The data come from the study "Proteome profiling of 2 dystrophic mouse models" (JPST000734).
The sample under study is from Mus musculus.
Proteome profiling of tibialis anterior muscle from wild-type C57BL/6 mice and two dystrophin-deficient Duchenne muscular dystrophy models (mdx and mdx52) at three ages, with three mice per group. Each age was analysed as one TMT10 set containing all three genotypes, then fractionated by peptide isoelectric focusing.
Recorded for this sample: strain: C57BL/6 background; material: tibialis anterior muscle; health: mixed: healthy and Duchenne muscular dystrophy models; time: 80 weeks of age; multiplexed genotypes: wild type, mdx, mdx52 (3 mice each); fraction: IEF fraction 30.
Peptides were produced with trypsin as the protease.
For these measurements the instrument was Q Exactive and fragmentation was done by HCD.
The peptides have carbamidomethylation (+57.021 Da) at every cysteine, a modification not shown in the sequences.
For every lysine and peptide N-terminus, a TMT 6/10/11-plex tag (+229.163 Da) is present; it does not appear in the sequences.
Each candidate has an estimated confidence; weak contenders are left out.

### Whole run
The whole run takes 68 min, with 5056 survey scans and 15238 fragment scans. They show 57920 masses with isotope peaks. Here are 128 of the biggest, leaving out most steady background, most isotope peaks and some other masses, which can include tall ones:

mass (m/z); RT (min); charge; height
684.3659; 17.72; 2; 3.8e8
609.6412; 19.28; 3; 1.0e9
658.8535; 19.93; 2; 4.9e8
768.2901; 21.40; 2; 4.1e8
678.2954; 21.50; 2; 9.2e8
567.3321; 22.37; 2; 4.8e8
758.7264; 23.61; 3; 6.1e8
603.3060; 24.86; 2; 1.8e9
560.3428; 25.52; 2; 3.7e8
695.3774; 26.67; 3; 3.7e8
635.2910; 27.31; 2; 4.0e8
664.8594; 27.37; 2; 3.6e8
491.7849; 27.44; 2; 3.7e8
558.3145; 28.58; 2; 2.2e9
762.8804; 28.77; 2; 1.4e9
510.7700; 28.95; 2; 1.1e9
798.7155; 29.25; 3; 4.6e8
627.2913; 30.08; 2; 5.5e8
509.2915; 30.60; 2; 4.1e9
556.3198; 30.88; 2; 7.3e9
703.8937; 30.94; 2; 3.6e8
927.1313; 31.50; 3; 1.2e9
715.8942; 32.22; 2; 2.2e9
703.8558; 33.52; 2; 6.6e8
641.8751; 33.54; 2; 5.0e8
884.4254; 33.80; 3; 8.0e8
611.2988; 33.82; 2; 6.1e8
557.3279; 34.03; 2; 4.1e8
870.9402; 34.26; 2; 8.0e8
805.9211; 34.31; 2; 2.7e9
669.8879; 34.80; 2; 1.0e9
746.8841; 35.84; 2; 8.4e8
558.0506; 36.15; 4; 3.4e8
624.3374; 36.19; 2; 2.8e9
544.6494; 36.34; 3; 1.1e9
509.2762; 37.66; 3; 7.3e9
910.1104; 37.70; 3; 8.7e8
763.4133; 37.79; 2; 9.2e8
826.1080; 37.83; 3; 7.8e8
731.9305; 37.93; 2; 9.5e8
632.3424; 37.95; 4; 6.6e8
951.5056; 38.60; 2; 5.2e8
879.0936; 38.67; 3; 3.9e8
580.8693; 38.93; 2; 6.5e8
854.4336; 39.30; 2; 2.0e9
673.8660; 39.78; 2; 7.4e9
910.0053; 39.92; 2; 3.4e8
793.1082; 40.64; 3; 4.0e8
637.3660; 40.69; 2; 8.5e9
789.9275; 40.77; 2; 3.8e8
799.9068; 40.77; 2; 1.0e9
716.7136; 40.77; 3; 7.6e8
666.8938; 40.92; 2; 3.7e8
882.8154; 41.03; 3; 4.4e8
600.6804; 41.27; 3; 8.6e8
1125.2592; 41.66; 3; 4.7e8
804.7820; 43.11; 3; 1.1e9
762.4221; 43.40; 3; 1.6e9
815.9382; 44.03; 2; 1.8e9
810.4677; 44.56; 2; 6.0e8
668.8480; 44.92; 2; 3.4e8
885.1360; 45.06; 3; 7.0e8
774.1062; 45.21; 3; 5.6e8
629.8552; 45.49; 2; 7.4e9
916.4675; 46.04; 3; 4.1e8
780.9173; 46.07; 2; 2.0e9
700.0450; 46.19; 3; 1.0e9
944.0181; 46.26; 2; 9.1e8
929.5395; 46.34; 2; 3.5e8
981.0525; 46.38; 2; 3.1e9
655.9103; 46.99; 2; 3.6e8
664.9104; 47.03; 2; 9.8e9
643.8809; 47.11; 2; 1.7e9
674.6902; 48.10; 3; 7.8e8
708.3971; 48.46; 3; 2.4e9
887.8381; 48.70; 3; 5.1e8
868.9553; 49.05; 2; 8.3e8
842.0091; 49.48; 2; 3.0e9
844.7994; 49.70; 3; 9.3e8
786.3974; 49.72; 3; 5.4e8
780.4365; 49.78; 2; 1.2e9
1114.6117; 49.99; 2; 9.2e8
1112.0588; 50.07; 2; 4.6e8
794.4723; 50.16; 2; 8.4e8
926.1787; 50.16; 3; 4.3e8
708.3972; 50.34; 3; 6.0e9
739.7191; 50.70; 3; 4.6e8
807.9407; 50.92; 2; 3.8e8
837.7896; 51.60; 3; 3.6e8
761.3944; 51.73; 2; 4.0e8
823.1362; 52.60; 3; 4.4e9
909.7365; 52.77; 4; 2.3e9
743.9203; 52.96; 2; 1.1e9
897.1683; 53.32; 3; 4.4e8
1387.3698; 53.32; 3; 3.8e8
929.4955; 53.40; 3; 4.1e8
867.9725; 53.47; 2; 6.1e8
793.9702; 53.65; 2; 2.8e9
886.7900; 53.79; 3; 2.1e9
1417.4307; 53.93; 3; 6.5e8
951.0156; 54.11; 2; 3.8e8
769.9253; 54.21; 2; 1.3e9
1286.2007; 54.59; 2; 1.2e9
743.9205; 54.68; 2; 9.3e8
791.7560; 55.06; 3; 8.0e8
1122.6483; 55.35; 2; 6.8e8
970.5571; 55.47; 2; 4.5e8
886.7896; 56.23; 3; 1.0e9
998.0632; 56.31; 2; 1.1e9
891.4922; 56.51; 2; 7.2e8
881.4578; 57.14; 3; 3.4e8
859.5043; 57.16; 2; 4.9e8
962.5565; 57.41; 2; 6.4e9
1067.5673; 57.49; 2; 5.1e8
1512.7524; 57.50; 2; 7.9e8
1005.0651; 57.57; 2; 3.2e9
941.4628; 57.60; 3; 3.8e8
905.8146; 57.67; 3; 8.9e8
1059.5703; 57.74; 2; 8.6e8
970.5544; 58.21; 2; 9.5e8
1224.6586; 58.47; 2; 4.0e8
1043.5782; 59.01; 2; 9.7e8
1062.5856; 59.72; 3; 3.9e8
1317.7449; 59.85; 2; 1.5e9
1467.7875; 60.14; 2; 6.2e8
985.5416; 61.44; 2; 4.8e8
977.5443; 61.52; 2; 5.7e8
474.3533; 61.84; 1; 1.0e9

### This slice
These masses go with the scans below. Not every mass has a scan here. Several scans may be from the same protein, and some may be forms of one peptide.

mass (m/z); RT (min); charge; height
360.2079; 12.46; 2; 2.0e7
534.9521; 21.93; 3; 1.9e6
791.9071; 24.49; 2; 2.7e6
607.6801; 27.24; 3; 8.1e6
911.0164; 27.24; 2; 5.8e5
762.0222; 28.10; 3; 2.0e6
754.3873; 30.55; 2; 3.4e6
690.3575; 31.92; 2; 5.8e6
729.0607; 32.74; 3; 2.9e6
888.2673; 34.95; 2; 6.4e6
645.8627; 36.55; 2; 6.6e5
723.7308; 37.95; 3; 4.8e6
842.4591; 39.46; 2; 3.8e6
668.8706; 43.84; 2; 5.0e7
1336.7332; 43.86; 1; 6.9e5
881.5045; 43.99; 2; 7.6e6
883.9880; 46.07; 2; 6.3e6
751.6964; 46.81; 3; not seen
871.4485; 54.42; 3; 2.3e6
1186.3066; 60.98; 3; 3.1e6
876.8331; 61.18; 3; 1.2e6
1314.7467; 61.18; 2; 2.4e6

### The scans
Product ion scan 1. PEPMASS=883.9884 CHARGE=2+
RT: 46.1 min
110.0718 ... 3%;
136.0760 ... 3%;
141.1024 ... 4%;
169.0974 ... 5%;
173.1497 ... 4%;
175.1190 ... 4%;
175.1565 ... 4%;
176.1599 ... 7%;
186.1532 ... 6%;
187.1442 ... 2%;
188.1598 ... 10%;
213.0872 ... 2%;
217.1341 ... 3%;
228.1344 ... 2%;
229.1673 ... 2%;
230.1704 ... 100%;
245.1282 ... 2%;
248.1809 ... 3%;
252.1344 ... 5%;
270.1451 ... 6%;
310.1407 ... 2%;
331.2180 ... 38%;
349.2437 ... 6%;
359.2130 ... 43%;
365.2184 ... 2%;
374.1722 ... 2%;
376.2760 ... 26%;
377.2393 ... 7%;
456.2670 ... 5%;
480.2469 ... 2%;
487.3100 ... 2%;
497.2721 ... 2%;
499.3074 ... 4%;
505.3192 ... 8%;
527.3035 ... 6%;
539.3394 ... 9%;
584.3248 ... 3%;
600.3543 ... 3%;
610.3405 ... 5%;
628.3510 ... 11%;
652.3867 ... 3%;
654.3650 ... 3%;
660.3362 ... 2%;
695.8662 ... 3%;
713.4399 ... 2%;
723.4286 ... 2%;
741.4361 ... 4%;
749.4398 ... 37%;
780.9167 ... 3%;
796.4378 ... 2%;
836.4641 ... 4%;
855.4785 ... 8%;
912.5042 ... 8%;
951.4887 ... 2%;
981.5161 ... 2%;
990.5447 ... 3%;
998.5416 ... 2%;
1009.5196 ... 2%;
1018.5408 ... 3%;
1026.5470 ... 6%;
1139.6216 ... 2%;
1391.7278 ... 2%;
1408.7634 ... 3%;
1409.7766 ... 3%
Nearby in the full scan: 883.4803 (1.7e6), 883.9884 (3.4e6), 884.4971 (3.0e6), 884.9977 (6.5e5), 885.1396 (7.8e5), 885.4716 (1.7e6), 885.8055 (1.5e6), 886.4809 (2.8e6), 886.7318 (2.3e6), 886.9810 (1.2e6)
ID: EPATINYPFEK
Match confidence: very strong
Source protein: NADH dehydrogenase [ubiquinone] iron-sulfur protein 8, mitochondrial (Ndufs8, Q8K3J1)
What each peak is: {"Y immonium": 136.0760, "int. PA-CO": 141.1024, "int. PA": 169.0974, "int. PF-CO": 217.1341, "int. IN": 228.1344, "whole tag": 230.1704, "int. PF": 245.1282, "int. PAT-H2O": 252.1344, "int. PAT": 270.1451, "a1+": 331.2180, "b1+": 359.2130, "int. PFE": 374.1722, "y1+": 376.2760, "b2+": 456.2670, "y2-H2O+": 487.3100, "int. PATIN": 497.2721, "a3+": 499.3074, "y2+": 505.3192, "b3+": 527.3035, "a4+": 600.3543, "b4-H2O+": 610.3405, "b4+": 628.3510, "y3+": 652.3867, "int. PATINY": 660.3362, "a5+": 713.4399, "b5-H2O+": 723.4286, "b5+": 741.4361, "y4+": 749.4398, "b6+": 855.4785, "y5+": 912.5042, "a7+": 990.5447, "y6-NH3+": 1009.5196, "b7+": 1018.5408, "y6+": 1026.5470, "y7+": 1139.6216, "y10+": 1408.7634, "y10+ M+1": 1409.7766}

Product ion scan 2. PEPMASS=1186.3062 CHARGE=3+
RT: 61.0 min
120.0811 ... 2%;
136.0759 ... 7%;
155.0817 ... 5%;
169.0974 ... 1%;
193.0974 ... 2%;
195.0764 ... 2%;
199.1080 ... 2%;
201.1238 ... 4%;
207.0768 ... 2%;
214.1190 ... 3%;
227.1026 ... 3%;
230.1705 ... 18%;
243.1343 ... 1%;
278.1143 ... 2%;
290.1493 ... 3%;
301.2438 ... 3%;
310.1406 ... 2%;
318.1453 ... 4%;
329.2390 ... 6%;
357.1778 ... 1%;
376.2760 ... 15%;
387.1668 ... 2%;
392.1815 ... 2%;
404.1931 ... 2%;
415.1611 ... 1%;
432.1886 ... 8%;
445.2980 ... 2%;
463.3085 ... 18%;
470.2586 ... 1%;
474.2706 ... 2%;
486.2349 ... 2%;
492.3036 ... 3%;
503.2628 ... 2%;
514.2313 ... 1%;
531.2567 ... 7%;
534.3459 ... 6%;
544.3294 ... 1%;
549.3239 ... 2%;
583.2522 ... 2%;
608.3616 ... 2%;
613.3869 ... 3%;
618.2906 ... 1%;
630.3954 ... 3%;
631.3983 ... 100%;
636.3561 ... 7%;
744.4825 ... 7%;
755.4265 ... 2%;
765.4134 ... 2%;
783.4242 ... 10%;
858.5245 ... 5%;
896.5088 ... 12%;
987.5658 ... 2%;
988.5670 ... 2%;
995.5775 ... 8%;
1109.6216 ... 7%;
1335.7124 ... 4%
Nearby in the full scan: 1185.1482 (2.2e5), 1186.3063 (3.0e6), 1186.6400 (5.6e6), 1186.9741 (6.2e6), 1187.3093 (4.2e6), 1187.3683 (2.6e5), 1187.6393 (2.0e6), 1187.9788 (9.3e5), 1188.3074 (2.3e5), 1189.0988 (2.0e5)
ID: VYGSFLVNPEPGYNVSLLYDLENLPASK
Match confidence: very strong
Source protein: Actin-related protein 2/3 complex subunit 2 (Arpc2, Q9CVB6)
What each peak is: {"F immonium": 120.0811, "Y immonium": 136.0759, "int. PG": 155.0817, "int. PA": 169.0974, "int. PE-CO": 199.1080, "int. SL": 201.1238, "int. VN": 214.1190, "int. PE": 227.1026, "whole tag": 230.1705, "int. LE": 243.1343, "int. YN": 278.1143, "a1+": 301.2438, "int. PGY": 318.1453, "b1+": 329.2390, "int. LEN": 357.1778, "y1+": 376.2760, "int. LYD": 392.1815, "int. PGYN": 432.1886, "y2-H2O+": 445.2980, "y2+": 463.3085, "int. LENL": 470.2586, "int. FLVN": 474.2706, "b2+": 492.3036, "int. PGYNV": 531.2567, "y3+": 534.3459, "b3+": 549.3239, "a4+": 608.3616, "y4-H2O+": 613.3869, "int. PGYNVS": 618.2906, "y4+": 631.3983, "b4+": 636.3561, "y5+": 744.4825, "a5+": 755.4265, "b5-H2O+": 765.4134, "b5+": 783.4242, "y6+": 858.5245, "b6+": 896.5088, "y7+": 987.5658, "b7+": 995.5775, "b8+": 1109.6216, "b10+": 1335.7124}

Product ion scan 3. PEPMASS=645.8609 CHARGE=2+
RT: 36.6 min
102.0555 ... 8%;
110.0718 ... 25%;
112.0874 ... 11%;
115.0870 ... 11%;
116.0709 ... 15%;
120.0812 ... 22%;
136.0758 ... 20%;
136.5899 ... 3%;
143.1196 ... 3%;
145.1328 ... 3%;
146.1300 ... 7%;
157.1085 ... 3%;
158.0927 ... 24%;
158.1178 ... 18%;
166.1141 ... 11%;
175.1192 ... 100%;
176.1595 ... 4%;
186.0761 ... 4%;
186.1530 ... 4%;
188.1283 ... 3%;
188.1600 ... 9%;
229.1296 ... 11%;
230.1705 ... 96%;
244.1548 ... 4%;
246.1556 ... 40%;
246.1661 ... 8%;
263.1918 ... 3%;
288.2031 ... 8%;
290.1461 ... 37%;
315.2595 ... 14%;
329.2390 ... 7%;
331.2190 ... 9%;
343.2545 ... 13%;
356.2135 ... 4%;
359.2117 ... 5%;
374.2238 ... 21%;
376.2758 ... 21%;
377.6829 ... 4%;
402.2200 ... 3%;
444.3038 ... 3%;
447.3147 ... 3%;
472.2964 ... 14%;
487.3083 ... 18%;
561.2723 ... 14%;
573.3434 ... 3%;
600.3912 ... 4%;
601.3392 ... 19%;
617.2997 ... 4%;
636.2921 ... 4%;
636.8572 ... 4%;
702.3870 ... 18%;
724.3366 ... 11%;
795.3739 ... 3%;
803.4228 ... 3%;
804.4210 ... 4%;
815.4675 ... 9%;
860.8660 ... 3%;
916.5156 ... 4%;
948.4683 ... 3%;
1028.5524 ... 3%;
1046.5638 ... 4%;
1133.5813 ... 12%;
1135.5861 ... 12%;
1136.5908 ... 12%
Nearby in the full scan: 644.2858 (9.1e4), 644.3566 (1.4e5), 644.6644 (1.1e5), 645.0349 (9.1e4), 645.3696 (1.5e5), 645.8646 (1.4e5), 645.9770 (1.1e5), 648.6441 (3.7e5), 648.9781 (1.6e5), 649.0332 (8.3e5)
ID: LEETITQ[+0.9840]AR
Match confidence: very strong
Source protein: Voltage-dependent calcium channel subunit alpha-2/delta-1 (Cacna2d1, O08532)
What each peak is: {"E immonium": 102.0555, "R-NH3 immonium": 112.0874, "y1-H2O+": 157.1085, "y1-NH3+": 158.0927, "y1+": 175.1192, "y2-NH3+": 229.1296, "whole tag": 230.1705, "y2+": 246.1556, "a1+": 315.2595, "b1+": 343.2545, "a2+": 444.3038, "b2+": 472.2964, "a3+": 573.3434, "b3+": 601.3392, "prec-H2O++": 636.8572, "b4+": 702.3870, "b5+": 815.4675, "b6+": 916.5156, "y8+": 948.4683}

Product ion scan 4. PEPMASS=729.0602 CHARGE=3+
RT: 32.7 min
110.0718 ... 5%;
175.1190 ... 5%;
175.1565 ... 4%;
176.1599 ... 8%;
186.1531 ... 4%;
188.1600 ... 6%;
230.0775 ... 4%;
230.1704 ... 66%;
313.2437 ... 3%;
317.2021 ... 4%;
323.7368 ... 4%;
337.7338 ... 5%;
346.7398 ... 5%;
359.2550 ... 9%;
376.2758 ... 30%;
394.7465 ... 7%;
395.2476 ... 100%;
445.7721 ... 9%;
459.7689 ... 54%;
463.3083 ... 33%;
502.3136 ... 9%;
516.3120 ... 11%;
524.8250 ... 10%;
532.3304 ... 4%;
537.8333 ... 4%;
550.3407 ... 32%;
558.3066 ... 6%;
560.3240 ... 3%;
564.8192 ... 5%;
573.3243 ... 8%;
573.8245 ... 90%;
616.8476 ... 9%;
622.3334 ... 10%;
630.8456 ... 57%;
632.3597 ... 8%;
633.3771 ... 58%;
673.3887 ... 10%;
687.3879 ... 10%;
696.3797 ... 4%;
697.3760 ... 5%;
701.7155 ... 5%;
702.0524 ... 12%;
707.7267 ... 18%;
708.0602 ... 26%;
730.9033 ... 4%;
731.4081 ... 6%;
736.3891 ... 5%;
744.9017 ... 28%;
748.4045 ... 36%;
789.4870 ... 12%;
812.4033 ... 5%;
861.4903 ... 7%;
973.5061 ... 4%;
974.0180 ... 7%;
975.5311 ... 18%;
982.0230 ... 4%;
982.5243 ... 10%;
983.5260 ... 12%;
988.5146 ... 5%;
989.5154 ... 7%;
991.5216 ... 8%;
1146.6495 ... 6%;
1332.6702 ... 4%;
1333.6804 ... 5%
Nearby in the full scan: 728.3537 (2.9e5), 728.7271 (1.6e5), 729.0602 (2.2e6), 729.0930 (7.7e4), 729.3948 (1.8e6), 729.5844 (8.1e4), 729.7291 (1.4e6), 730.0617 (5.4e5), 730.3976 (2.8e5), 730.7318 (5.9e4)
ID: SKDEIDNLDM[+15.9949]SSK
Match confidence: very strong
Source protein: ATP-dependent translocase ABCB1 (Abcb1a, P21447)
What each peak is: {"int. DN": 230.0775, "whole tag": 230.1704, "b1+": 317.2021, "b2++": 337.7338, "y1+": 376.2758, "b3++": 395.2476, "b4++": 459.7689, "y2+": 463.3083, "b5++": 516.3120, "y3-H2O+": 532.3304, "y3+": 550.3407, "b6-H2O++": 564.8192, "b6++": 573.8245, "b7-NH3++": 622.3334, "b7++": 630.8456, "y4-CH4SO+": 633.3771, "b8++": 687.3879, "y4+": 697.3760, "prec-CH4SO+++": 707.7267, "prec-CH4SO+++ M+1": 708.0602, "b9-NH3++": 736.3891, "b9++": 744.9017, "y5-CH4SO+": 748.4045, "b3+": 789.4870, "y5+": 812.4033, "y6-CH4SO+": 861.4903, "y7-CH4SO+": 975.5311, "b6+": 1146.6495}

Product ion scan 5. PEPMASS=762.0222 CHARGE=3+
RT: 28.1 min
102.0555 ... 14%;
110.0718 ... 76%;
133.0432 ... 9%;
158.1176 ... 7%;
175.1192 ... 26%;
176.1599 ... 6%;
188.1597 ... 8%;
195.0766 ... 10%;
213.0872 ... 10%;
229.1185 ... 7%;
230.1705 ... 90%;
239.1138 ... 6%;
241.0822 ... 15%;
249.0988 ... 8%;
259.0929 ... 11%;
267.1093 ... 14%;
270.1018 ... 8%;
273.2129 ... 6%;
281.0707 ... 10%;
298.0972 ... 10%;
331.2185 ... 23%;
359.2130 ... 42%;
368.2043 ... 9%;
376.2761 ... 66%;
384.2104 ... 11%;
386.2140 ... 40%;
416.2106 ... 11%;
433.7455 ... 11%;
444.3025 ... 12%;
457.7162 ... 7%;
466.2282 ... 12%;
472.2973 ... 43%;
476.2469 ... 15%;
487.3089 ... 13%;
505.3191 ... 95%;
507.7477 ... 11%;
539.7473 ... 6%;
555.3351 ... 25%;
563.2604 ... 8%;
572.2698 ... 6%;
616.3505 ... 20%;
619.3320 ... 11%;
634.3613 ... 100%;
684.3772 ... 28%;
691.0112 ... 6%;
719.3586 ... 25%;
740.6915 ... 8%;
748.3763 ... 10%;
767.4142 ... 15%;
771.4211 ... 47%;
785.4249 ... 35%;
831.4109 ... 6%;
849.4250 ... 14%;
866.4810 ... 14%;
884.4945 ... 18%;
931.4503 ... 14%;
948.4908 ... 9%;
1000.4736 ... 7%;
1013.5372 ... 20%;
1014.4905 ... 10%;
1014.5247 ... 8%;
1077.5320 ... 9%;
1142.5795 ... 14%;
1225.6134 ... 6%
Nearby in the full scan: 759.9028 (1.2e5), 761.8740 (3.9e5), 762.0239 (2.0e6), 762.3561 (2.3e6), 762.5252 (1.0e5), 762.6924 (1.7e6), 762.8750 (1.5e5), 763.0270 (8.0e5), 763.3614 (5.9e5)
ID: ELM[+15.9949]ETVEEM[+15.9949]CHEEK
Match confidence: very strong
Source protein: Fibronectin type III and SPRY domain-containing protein 2 (Fsd2, Q8BZ52)
What each peak is: {"E immonium": 102.0555, "H immonium": 110.0718, "C(cam) immonium": 133.0432, "int. VE": 229.1185, "whole tag": 230.1705, "int. HE-CO": 239.1138, "int. EE-H2O": 241.0822, "int. HE-H2O": 249.0988, "int. EE": 259.0929, "int. HE": 267.1093, "int. CH-CO": 270.1018, "int. CH": 298.0972, "a1+": 331.2185, "b1+": 359.2130, "y1+": 376.2761, "y4++": 386.2140, "a2+": 444.3025, "y5-NH3++": 457.7162, "y5++": 466.2282, "b2+": 472.2973, "y2-H2O+": 487.3089, "y2+": 505.3191, "y6-CH4SO++": 507.7477, "y6++": 539.7473, "b3-CH4SO+": 555.3351, "y3-H2O+": 616.3505, "b3+": 619.3320, "y3+": 634.3613, "b4-CH4SO+": 684.3772, "prec-CH4SO+++": 740.6915, "b4+": 748.3763, "y4+": 771.4211, "b5-CH4SO+": 785.4249, "b5-H2O+": 831.4109, "b5+": 849.4250, "b6-CH4SO+": 884.4945, "y5+": 931.4503, "b6+": 948.4908, "b7-CH4SO+": 1013.5372, "y6-CH4SO+": 1014.4905, "b7+": 1077.5320, "b8-CH4SO+": 1142.5795}

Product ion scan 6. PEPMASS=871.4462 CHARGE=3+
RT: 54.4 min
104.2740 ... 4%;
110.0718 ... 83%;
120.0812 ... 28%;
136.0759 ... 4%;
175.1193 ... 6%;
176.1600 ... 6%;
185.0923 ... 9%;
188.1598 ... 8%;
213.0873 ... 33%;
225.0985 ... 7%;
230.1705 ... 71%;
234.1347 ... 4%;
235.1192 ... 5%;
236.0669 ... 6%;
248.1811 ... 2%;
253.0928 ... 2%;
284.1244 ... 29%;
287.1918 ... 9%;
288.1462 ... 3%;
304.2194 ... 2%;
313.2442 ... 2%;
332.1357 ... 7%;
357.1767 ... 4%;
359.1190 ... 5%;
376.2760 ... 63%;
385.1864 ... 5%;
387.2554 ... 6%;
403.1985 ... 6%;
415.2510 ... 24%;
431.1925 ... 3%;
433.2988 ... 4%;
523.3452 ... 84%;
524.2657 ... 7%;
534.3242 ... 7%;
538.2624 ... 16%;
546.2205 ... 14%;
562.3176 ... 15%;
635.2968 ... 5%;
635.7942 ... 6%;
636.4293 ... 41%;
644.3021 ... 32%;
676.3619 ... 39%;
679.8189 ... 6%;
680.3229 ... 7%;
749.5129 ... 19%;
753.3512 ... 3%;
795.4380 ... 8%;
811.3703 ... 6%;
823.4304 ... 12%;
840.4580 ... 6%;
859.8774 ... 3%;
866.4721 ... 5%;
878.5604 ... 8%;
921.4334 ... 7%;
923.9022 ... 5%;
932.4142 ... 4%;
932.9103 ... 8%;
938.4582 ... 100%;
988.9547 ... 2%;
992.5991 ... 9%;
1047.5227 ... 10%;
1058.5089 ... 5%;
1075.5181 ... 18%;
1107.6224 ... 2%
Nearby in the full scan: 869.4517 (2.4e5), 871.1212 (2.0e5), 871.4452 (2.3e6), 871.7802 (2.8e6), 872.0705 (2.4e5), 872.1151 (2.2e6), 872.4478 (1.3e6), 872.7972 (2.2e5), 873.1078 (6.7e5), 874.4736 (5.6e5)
ID: GQFNFDHPDAFDNELIFK
Match confidence: very strong
Source protein: Uridine-cytidine kinase 2 (Uck2, Q99PM9)
What each peak is: {"H immonium": 110.0718, "F immonium": 120.0812, "int. PD-CO": 185.0923, "int. PD": 213.0873, "int. DH-CO": 225.0985, "whole tag": 230.1705, "int. HP": 235.1192, "int. DH": 253.0928, "int. PDA": 284.1244, "b1+": 287.1918, "int. NEL": 357.1767, "int. DNE": 359.1190, "y1+": 376.2760, "a2+": 387.2554, "b2+": 415.2510, "int. PDAF": 431.1925, "y2+": 523.3452, "a3+": 534.3242, "b7++": 538.2624, "int. PDAFD": 546.2205, "b3+": 562.3176, "b9-H2O++": 635.2968, "b9-NH3++": 635.7942, "y3+": 636.4293, "b9++": 644.3021, "b4+": 676.3619, "b10++": 679.8189, "b10++ M+1": 680.3229, "y4+": 749.5129, "b11++": 753.3512, "a5+": 795.4380, "b5+": 823.4304, "y5+": 878.5604, "b6-NH3+": 921.4334, "b14-NH3++": 923.9022, "b14++": 932.4142, "b14++ M+1": 932.9103, "b6+": 938.4582, "b15++": 988.9547, "y6+": 992.5991, "a7+": 1047.5227, "b7+": 1075.5181, "y7+": 1107.6224}

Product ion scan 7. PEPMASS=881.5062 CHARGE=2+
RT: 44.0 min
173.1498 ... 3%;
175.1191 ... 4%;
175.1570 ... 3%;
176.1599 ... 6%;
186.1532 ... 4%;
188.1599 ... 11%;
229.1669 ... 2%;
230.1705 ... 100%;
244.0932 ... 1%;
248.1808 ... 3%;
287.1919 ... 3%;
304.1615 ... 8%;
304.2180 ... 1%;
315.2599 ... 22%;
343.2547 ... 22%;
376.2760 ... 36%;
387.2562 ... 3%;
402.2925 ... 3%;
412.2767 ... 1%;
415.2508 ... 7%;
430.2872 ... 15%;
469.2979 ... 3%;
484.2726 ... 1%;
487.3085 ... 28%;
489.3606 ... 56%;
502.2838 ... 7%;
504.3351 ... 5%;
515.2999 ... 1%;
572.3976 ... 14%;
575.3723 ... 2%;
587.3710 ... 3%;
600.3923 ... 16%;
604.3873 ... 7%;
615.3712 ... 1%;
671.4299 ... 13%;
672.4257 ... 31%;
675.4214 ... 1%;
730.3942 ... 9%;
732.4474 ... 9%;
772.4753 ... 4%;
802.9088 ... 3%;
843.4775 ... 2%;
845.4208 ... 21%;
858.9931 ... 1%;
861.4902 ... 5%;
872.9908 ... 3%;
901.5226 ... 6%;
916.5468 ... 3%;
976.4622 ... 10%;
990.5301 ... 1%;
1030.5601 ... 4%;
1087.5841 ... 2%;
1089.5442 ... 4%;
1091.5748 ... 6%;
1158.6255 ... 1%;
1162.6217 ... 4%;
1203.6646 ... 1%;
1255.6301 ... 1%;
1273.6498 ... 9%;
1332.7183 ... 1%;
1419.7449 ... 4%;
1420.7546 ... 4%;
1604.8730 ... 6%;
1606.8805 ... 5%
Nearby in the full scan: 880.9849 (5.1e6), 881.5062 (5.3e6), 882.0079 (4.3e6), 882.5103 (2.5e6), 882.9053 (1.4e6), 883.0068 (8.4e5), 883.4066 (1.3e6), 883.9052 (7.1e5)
ID: ISGIATEEGADLK
Match confidence: very strong
Source protein: Microtubule-associated protein (Map4, A0A0G2JFH2)
What each peak is: {"whole tag": 230.1705, "int. GAD": 244.0932, "a1+": 315.2599, "b1+": 343.2547, "y1+": 376.2760, "a2+": 402.2925, "b2-H2O+": 412.2767, "b2+": 430.2872, "b3-H2O+": 469.2979, "b3+": 487.3085, "y2+": 489.3606, "a4+": 572.3976, "b4+": 600.3923, "y3+": 604.3873, "b5+": 671.4299, "y4+": 675.4214, "y5+": 732.4474, "b6+": 772.4753, "y6-H2O+": 843.4775, "y6+": 861.4902, "prec-NH3++": 872.9908, "b7+": 901.5226, "y7+": 990.5301, "b8+": 1030.5601, "b9+": 1087.5841, "y8+": 1091.5748, "b10+": 1158.6255, "y9+": 1162.6217, "b11-H2O+": 1255.6301, "b11+": 1273.6498, "y11+": 1332.7183, "y12+": 1419.7449, "y12+ M+1": 1420.7546}

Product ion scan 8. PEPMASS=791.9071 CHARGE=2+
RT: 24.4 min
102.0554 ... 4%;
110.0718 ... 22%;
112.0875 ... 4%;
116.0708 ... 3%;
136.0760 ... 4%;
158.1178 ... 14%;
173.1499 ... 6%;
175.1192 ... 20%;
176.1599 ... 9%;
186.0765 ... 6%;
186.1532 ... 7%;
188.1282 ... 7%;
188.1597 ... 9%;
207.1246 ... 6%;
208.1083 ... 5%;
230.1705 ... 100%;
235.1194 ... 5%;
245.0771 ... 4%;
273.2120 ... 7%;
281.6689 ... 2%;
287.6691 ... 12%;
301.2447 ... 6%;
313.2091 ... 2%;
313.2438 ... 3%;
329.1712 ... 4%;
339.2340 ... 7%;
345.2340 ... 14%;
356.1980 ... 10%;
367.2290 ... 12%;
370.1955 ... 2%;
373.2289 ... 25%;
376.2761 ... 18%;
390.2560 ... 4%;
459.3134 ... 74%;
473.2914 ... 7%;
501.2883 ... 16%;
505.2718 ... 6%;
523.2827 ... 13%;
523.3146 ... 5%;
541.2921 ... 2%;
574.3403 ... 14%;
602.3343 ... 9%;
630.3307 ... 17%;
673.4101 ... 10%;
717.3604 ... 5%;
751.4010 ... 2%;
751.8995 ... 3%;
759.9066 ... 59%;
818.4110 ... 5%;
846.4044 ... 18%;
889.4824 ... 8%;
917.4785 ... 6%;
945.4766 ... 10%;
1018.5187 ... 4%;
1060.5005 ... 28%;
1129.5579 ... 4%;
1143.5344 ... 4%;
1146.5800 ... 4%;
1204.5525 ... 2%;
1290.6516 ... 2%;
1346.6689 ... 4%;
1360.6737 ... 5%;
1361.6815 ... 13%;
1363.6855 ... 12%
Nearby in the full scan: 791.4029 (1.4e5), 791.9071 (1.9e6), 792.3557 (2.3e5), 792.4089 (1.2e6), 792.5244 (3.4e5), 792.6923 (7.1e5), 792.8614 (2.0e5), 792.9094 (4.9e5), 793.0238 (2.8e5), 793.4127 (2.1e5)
ID: E[+14.0157]QESEVDM[+15.9949]K
Match confidence: strong
Source protein: NADH dehydrogenase [ubiquinone] iron-sulfur protein 8, mitochondrial (Ndufs8, Q8K3J1)
What each peak is: {"E immonium": 102.0554, "whole tag": 230.1705, "a1+": 345.2340, "b1+": 373.2289, "y1+": 376.2761, "y2-CH4SO+": 459.3134, "a2+": 473.2914, "b2+": 501.2883, "y2+": 523.3146, "y3-CH4SO+": 574.3403, "a3+": 602.3343, "b3+": 630.3307, "y4-CH4SO+": 673.4101, "b4+": 717.3604, "prec-CH4SO++": 759.9066, "a5+": 818.4110, "b5+": 846.4044, "y6-CH4SO+": 889.4824, "a6+": 917.4785, "b6+": 945.4766, "b7+": 1060.5005, "b8-CH4SO+": 1143.5344, "y8-CH4SO+": 1146.5800}

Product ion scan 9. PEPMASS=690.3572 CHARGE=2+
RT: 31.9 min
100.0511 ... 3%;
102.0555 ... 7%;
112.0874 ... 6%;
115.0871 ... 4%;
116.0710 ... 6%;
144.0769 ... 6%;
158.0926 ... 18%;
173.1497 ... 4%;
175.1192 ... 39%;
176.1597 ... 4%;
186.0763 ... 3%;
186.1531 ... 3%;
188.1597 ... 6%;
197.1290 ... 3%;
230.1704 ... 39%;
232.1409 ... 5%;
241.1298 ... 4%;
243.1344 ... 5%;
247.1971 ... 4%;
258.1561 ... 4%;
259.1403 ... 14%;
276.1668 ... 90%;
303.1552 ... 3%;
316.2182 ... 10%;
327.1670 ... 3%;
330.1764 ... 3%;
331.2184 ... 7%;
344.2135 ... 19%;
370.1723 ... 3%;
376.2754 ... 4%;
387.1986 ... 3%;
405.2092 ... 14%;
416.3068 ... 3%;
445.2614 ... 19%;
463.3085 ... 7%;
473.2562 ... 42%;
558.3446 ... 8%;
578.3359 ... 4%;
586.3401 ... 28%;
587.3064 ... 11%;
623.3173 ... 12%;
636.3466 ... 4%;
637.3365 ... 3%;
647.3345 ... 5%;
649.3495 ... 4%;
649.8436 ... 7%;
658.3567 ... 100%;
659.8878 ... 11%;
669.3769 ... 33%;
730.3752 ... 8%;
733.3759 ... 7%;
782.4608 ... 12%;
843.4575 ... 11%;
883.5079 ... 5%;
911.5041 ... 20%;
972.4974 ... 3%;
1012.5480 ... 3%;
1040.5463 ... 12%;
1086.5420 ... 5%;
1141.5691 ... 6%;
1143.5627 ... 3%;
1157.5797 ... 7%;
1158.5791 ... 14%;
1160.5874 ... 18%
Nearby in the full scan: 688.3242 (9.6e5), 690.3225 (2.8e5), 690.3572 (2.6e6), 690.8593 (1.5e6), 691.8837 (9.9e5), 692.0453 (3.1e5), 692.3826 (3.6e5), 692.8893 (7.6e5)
ID: NELM[+15.9949]LEETR
Match confidence: very strong
Source protein: DDB1- and CUL4-associated factor 6 (Dcaf6, Q9DC22)
What each peak is: {"E immonium": 102.0555, "R-NH3 immonium": 112.0874, "y1-NH3+": 158.0926, "y1+": 175.1192, "whole tag": 230.1704, "int. EL": 243.1344, "y2-H2O+": 258.1561, "y2-NH3+": 259.1403, "y2+": 276.1668, "a1+": 316.2182, "b1+": 344.2135, "y3-H2O+": 387.1986, "y3+": 405.2092, "a2+": 445.2614, "b2+": 473.2562, "a3+": 558.3446, "b3+": 586.3401, "y5+": 647.3345, "prec-CH4SO++": 658.3567, "b4-CH4SO+": 669.3769, "y6-CH4SO+": 730.3752, "b4+": 733.3759, "b5-CH4SO+": 782.4608, "y7-CH4SO+": 843.4575, "b6-CH4SO+": 911.5041, "y8-CH4SO+": 972.4974, "b7-CH4SO+": 1040.5463, "b7-H2O+": 1086.5420}

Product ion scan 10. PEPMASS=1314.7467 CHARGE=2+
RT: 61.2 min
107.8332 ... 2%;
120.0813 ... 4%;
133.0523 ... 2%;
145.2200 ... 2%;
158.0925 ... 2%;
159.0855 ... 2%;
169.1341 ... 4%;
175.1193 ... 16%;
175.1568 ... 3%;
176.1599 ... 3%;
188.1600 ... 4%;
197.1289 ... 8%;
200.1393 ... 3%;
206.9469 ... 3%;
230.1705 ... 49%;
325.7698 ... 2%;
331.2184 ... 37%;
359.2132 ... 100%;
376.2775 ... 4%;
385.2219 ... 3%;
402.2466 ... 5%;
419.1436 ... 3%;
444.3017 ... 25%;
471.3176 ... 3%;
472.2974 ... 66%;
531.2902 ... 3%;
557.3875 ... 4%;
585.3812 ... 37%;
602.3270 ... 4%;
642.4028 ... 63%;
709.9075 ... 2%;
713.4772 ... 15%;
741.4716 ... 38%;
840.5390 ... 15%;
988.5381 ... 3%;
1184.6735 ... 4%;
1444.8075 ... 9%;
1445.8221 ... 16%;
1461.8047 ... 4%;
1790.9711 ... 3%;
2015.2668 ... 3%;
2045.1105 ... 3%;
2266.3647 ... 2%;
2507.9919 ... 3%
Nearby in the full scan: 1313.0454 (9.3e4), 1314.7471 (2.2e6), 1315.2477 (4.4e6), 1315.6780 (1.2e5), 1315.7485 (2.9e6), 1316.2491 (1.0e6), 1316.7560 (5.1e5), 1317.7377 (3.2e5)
ID: EIIGVVSQEPVLFATTIAENIR
Match confidence: very strong
Source protein: ATP-dependent translocase ABCB1 (Abcb1a, P21447) (or a close relative)
What each peak is: {"F immonium": 120.0813, "y1-NH3+": 158.0925, "int. PV-CO": 169.1341, "y1+": 175.1193, "int. PV": 197.1289, "whole tag": 230.1705, "a1+": 331.2184, "b1+": 359.2132, "y3-NH3+": 385.2219, "y3+": 402.2466, "a2+": 444.3017, "b2+": 472.2974, "y4+": 531.2902, "a3+": 557.3875, "b3+": 585.3812, "y5+": 602.3270, "b4+": 642.4028, "a5+": 713.4772, "b5+": 741.4716, "b6+": 840.5390, "y9+": 988.5381, "b9+": 1184.6735, "y13+": 1444.8075}

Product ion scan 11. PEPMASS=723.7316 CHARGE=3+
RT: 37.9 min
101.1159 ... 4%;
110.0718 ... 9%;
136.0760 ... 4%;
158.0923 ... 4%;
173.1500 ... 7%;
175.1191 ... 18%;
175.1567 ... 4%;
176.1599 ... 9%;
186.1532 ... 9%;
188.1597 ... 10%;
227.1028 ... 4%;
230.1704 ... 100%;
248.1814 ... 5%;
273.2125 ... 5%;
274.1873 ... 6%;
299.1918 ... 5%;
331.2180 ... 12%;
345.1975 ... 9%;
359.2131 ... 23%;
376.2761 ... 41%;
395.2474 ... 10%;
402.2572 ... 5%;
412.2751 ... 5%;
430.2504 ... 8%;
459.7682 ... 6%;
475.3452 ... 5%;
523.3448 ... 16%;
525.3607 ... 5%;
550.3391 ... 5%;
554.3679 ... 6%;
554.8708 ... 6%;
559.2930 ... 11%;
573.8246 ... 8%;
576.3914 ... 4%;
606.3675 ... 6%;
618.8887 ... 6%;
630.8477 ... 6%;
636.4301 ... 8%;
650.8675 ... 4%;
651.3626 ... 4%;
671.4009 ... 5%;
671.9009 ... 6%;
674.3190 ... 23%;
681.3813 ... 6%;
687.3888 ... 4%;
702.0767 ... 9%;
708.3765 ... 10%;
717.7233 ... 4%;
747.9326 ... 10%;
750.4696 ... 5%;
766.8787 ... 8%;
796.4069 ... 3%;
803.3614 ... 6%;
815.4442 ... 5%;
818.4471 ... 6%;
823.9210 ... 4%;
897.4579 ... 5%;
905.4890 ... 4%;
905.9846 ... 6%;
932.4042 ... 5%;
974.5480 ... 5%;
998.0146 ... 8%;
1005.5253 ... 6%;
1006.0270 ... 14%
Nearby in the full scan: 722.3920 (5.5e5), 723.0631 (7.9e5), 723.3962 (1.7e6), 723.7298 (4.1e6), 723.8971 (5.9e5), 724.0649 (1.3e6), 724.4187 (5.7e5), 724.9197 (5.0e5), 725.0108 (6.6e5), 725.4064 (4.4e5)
Compared with scan 4, this peptide measures about 15.99 Da lighter. The peaks in common include scan 4's b3++, b4++, b6++, b7++, b8++, y1+ and y3+. Shifted by that mass: scan 4's y4+ to 681.3813, y5+ to 796.4069.
ID: SKDEIDNLDMSSK
Match confidence: strong
Source protein: ATP-dependent translocase ABCB1 (Abcb1a, P21447)
What each peak is: {"whole tag": 230.1704, "y1+": 376.2761, "b3++": 395.2474, "b4++": 459.7682, "y3+": 550.3391, "b6++": 573.8246, "b7++": 630.8477, "y4+": 681.3813, "b8++": 687.3888, "prec-H2O+++": 717.7233, "y5+": 796.4069, "b12++": 897.4579, "y7-H2O+": 1005.5253}
Probable second peptide in the scan: EAEDEEEKNLFK (3+), giving b2+ 430.2504, y2+ 523.3448, b3+ 559.2930, y3+ 636.4301, b4+ 674.3190, y4+ 750.4696, b5+ 803.3614, b6+ 932.4042

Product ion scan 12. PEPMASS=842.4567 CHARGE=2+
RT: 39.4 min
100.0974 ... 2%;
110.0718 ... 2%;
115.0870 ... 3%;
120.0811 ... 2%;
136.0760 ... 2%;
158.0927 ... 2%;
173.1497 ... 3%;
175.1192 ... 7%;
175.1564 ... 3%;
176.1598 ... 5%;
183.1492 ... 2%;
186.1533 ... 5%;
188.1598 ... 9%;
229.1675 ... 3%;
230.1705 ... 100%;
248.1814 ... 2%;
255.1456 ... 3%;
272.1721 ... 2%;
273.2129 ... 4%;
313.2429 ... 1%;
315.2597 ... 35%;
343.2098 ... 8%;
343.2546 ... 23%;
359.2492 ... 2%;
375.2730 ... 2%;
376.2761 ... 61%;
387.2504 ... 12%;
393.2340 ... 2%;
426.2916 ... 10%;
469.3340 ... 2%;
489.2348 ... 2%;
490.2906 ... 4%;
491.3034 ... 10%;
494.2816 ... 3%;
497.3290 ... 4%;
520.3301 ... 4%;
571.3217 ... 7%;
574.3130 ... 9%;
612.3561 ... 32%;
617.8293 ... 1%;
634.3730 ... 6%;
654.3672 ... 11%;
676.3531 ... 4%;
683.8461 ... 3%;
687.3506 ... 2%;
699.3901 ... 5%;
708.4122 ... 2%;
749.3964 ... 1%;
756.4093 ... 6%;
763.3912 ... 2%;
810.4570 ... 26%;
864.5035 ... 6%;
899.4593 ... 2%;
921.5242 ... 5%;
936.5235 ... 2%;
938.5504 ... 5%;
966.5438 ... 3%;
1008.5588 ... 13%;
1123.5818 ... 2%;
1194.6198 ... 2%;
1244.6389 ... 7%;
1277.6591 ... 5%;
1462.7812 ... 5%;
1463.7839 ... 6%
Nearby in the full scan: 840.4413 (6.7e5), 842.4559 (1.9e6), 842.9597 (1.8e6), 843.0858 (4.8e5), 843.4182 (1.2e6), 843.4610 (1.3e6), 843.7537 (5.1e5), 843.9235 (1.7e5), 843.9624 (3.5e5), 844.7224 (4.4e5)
ID: IM[+15.9949]ADSGPIYDK
Match confidence: very strong
Source protein: Thrombospondin-1 (Thbs1, P35441)
What each peak is: {"Y immonium": 136.0760, "whole tag": 230.1705, "a1+": 315.2597, "b1+": 343.2546, "y1-NH3+": 359.2492, "y1+": 376.2761, "b2-CH4SO+": 426.2916, "int. PIYD": 489.2348, "b2+": 490.2906, "y2+": 491.3034, "b3-CH4SO+": 497.3290, "b4-CH4SO+": 612.3561, "y3+": 654.3672, "b4+": 676.3531, "b5-CH4SO+": 699.3901, "b6-CH4SO+": 756.4093, "b5+": 763.3912, "prec-CH4SO++": 810.4570, "y5+": 864.5035, "y6+": 921.5242, "b8-CH4SO+": 966.5438, "y7+": 1008.5588, "y8+": 1123.5818, "y9+": 1194.6198, "b10-CH4SO+": 1244.6389, "y10-CH4SO+": 1277.6591}

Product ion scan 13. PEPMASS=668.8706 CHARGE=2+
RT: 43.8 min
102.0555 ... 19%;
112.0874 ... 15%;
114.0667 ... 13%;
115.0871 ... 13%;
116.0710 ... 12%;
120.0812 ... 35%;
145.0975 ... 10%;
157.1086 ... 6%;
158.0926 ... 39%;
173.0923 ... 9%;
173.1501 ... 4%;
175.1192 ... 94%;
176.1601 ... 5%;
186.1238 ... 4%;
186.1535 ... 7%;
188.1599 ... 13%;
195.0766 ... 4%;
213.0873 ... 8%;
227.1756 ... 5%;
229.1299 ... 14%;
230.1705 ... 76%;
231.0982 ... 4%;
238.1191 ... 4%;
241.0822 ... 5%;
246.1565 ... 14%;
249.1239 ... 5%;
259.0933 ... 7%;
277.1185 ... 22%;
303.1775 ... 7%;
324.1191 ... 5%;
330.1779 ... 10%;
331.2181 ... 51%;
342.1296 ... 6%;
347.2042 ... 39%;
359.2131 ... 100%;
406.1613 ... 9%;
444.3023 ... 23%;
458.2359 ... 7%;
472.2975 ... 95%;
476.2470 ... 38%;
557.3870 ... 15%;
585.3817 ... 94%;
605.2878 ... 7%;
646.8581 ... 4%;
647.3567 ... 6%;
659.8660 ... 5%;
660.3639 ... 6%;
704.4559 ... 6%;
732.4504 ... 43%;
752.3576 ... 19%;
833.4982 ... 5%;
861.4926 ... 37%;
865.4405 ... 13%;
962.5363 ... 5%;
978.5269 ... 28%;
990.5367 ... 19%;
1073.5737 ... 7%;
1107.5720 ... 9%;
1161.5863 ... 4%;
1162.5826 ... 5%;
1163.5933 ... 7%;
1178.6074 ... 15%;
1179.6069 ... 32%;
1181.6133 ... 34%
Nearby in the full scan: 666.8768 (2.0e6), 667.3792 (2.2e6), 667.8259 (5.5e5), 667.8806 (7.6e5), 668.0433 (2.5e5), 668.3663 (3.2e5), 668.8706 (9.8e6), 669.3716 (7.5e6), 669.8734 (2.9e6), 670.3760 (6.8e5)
ID: ELIFEETAR
Match confidence: very strong
Source protein: Mitogen-activated protein kinase 1 (Mapk1, P63085)
What each peak is: {"E immonium": 102.0555, "R-NH3 immonium": 112.0874, "F immonium": 120.0812, "int. TA-CO": 145.0975, "y1-H2O+": 157.1086, "y1-NH3+": 158.0926, "int. TA": 173.0923, "y1+": 175.1192, "int. ET-H2O": 213.0873, "int. LI": 227.1756, "y2-NH3+": 229.1299, "whole tag": 230.1705, "int. ET": 231.0982, "int. EE-H2O": 241.0822, "y2+": 246.1565, "int. FE-CO": 249.1239, "int. EE": 259.0933, "int. FE": 277.1185, "y3-NH3+": 330.1779, "a1+": 331.2181, "y3+": 347.2042, "b1+": 359.2131, "int. FEE": 406.1613, "a2+": 444.3023, "y4-H2O+": 458.2359, "b2+": 472.2975, "y4+": 476.2470, "a3+": 557.3870, "b3+": 585.3817, "y5+": 605.2878, "prec-H2O++": 659.8660, "prec-H2O++ M+1": 660.3639, "a4+": 704.4559, "b4+": 732.4504, "y6+": 752.3576, "a5+": 833.4982, "b5+": 861.4926, "y7+": 865.4405, "a6+": 962.5363, "y8+": 978.5269, "b6+": 990.5367, "b7-H2O+": 1073.5737}

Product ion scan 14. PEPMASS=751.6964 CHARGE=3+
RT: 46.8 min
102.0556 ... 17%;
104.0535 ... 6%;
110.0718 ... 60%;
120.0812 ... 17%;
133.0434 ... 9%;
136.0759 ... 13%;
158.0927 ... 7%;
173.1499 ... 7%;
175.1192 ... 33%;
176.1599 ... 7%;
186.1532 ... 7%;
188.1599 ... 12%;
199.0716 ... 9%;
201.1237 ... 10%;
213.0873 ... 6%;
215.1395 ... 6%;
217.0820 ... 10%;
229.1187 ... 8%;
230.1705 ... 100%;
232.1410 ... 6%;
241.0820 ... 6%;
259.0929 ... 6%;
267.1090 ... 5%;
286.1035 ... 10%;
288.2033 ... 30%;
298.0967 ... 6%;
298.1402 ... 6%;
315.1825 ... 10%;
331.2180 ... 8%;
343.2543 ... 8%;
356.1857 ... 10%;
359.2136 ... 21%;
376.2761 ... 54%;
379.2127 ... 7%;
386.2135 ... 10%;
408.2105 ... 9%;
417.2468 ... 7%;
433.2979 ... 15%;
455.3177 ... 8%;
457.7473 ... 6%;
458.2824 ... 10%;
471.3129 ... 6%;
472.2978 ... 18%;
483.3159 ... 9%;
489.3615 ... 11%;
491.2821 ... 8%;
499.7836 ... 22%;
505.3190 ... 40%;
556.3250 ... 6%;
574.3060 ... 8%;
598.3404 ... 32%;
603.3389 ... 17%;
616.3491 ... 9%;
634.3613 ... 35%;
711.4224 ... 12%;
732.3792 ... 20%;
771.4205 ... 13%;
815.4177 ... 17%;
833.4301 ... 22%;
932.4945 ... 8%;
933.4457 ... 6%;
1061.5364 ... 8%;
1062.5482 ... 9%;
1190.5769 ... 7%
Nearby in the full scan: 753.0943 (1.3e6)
ID: ELMETVEEMCHEEK with an M+1 precursor
Match confidence: very strong
Source protein: Fibronectin type III and SPRY domain-containing protein 2 (Fsd2, Q8BZ52)
What each peak is: {"E immonium": 102.0556, "M immonium": 104.0535, "H immonium": 110.0718, "C(cam) immonium": 133.0434, "whole tag": 230.1705, "a1+": 331.2180, "b1+": 359.2136, "y1+": 376.2761, "y4++": 386.2135, "b2+": 472.2978, "y2+": 505.3190, "b3+": 603.3389, "y3-H2O+": 616.3491, "y3+": 634.3613, "b4+": 732.3792, "y4+": 771.4205, "b5-H2O+": 815.4177, "b5+": 833.4301, "b6+": 932.4945, "b7+": 1061.5364, "b7+ M+1": 1062.5482, "b8+": 1190.5769}

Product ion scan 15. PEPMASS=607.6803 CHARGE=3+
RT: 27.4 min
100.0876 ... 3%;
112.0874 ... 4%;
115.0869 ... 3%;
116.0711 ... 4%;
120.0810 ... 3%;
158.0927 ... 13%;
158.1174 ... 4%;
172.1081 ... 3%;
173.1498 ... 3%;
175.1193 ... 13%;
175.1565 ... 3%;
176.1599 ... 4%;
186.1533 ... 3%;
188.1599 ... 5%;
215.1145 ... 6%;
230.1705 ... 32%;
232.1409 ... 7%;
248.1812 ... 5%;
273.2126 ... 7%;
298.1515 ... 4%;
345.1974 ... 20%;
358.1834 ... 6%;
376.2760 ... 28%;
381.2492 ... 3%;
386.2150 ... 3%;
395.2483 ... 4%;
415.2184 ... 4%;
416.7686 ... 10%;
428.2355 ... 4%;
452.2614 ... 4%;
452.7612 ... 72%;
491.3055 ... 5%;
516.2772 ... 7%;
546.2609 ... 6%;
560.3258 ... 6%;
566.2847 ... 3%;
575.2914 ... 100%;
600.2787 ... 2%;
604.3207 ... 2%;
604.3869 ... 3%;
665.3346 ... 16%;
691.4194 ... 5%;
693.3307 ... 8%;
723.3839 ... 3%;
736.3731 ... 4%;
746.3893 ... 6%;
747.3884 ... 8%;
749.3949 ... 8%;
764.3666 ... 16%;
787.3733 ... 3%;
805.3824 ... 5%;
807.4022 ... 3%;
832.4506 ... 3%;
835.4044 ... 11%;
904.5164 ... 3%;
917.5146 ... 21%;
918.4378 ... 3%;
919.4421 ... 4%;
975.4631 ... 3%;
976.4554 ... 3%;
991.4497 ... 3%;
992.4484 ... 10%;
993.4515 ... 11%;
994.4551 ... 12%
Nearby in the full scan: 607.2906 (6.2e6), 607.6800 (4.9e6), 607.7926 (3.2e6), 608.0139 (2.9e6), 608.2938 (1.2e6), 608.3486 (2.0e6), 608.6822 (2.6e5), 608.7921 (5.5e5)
ID: DSKDPESLDK
Match confidence: very strong
Source protein: Microtubule-associated protein (Map4, A0A0G2JFH2)
What each peak is: {"whole tag": 230.1705, "b1+": 345.1974, "y1+": 376.2760, "b3++": 395.2483, "b4++": 452.7612, "y2+": 491.3055, "int. SKD": 560.3258, "y3+": 604.3869, "y4+": 691.4194, "b9++": 723.3839, "b4+": 904.5164, "y6+": 917.5146}

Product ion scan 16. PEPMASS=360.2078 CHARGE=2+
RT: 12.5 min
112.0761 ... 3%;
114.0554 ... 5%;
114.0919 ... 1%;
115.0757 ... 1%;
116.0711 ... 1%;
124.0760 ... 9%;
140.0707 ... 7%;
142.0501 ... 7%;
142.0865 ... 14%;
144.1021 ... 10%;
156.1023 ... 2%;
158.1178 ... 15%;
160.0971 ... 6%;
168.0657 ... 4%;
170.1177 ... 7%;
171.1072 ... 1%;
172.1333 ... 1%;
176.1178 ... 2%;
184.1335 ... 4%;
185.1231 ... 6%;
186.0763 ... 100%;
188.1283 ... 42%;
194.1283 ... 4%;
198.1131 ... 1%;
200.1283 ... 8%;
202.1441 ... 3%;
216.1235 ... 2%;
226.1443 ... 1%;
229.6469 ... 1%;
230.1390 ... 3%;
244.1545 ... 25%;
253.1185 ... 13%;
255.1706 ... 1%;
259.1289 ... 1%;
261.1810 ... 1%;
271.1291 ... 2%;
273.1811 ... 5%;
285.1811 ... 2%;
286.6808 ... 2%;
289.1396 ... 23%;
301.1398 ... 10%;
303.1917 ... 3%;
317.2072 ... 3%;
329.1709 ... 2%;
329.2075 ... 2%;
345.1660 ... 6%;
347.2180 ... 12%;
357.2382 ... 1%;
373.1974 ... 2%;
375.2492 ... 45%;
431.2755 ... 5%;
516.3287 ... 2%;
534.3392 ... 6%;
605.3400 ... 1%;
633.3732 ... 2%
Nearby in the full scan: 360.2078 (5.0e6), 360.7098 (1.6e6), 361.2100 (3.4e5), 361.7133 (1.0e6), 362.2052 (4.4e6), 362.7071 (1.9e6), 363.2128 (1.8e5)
ID: unknown

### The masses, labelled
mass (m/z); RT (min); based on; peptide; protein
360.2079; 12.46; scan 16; no label; -
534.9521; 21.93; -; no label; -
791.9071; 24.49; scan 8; E[+14.0157]QESEVDM[+15.9949]K; Ndufs8
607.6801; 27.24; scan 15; DSKDPESLDK; Map4
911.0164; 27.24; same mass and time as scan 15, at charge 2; DSKDPESLDK; Map4
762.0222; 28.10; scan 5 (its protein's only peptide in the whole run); ELM[+15.9949]ETVEEM[+15.9949]CHEEK; Fsd2 (rests on one peptide)
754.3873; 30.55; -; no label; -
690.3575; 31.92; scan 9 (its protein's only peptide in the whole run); NELM[+15.9949]LEETR; Dcaf6 (rests on one peptide)
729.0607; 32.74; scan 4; SKDEIDNLDM[+15.9949]SSK; Abcb1a
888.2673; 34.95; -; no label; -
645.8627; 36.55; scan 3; LEETITQ[+0.9840]AR; Cacna2d1
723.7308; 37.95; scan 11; SKDEIDNLDMSSK; Abcb1a
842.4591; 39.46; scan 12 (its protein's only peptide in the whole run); IM[+15.9949]ADSGPIYDK; Thbs1 (rests on one peptide)
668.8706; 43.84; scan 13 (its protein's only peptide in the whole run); ELIFEETAR; Mapk1 (rests on one peptide)
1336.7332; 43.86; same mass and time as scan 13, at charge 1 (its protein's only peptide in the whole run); ELIFEETAR; Mapk1 (rests on one peptide)
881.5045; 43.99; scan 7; ISGIATEEGADLK; Map4
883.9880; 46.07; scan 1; EPATINYPFEK; Ndufs8
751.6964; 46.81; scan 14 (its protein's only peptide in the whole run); ELMETVEEMCHEEK with an M+1 precursor; Fsd2 (rests on one peptide)
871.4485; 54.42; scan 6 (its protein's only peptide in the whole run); GQFNFDHPDAFDNELIFK; Uck2 (rests on one peptide)
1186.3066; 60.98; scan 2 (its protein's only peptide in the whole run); VYGSFLVNPEPGYNVSLLYDLENLPASK; Arpc2 (rests on one peptide)
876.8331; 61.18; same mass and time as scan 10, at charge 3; EIIGVVSQEPVLFATTIAENIR; Abcb1a (or a close relative)
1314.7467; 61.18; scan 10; EIIGVVSQEPVLFATTIAENIR; Abcb1a (or a close relative)

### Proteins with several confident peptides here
- Scans 1 and 8: 2 peptides of NADH dehydrogenase [ubiquinone] iron-sulfur protein 8, mitochondrial (Ndufs8, Q8K3J1). These scans cover residues 43-51 and 80-90 of its 212 residues.
- Scans 4, 10 and 11: 2 peptides of ATP-dependent translocase ABCB1 (Abcb1a, P21447). These scans cover residues 464-485 and 640-652 of its 1276 residues. 1 of the peptides could also come from a close relative.
- Scans 7 and 15: 2 peptides of Microtubule-associated protein (Map4, A0A0G2JFH2). These scans cover residues 605-617 and 960-969 of its 1441 residues.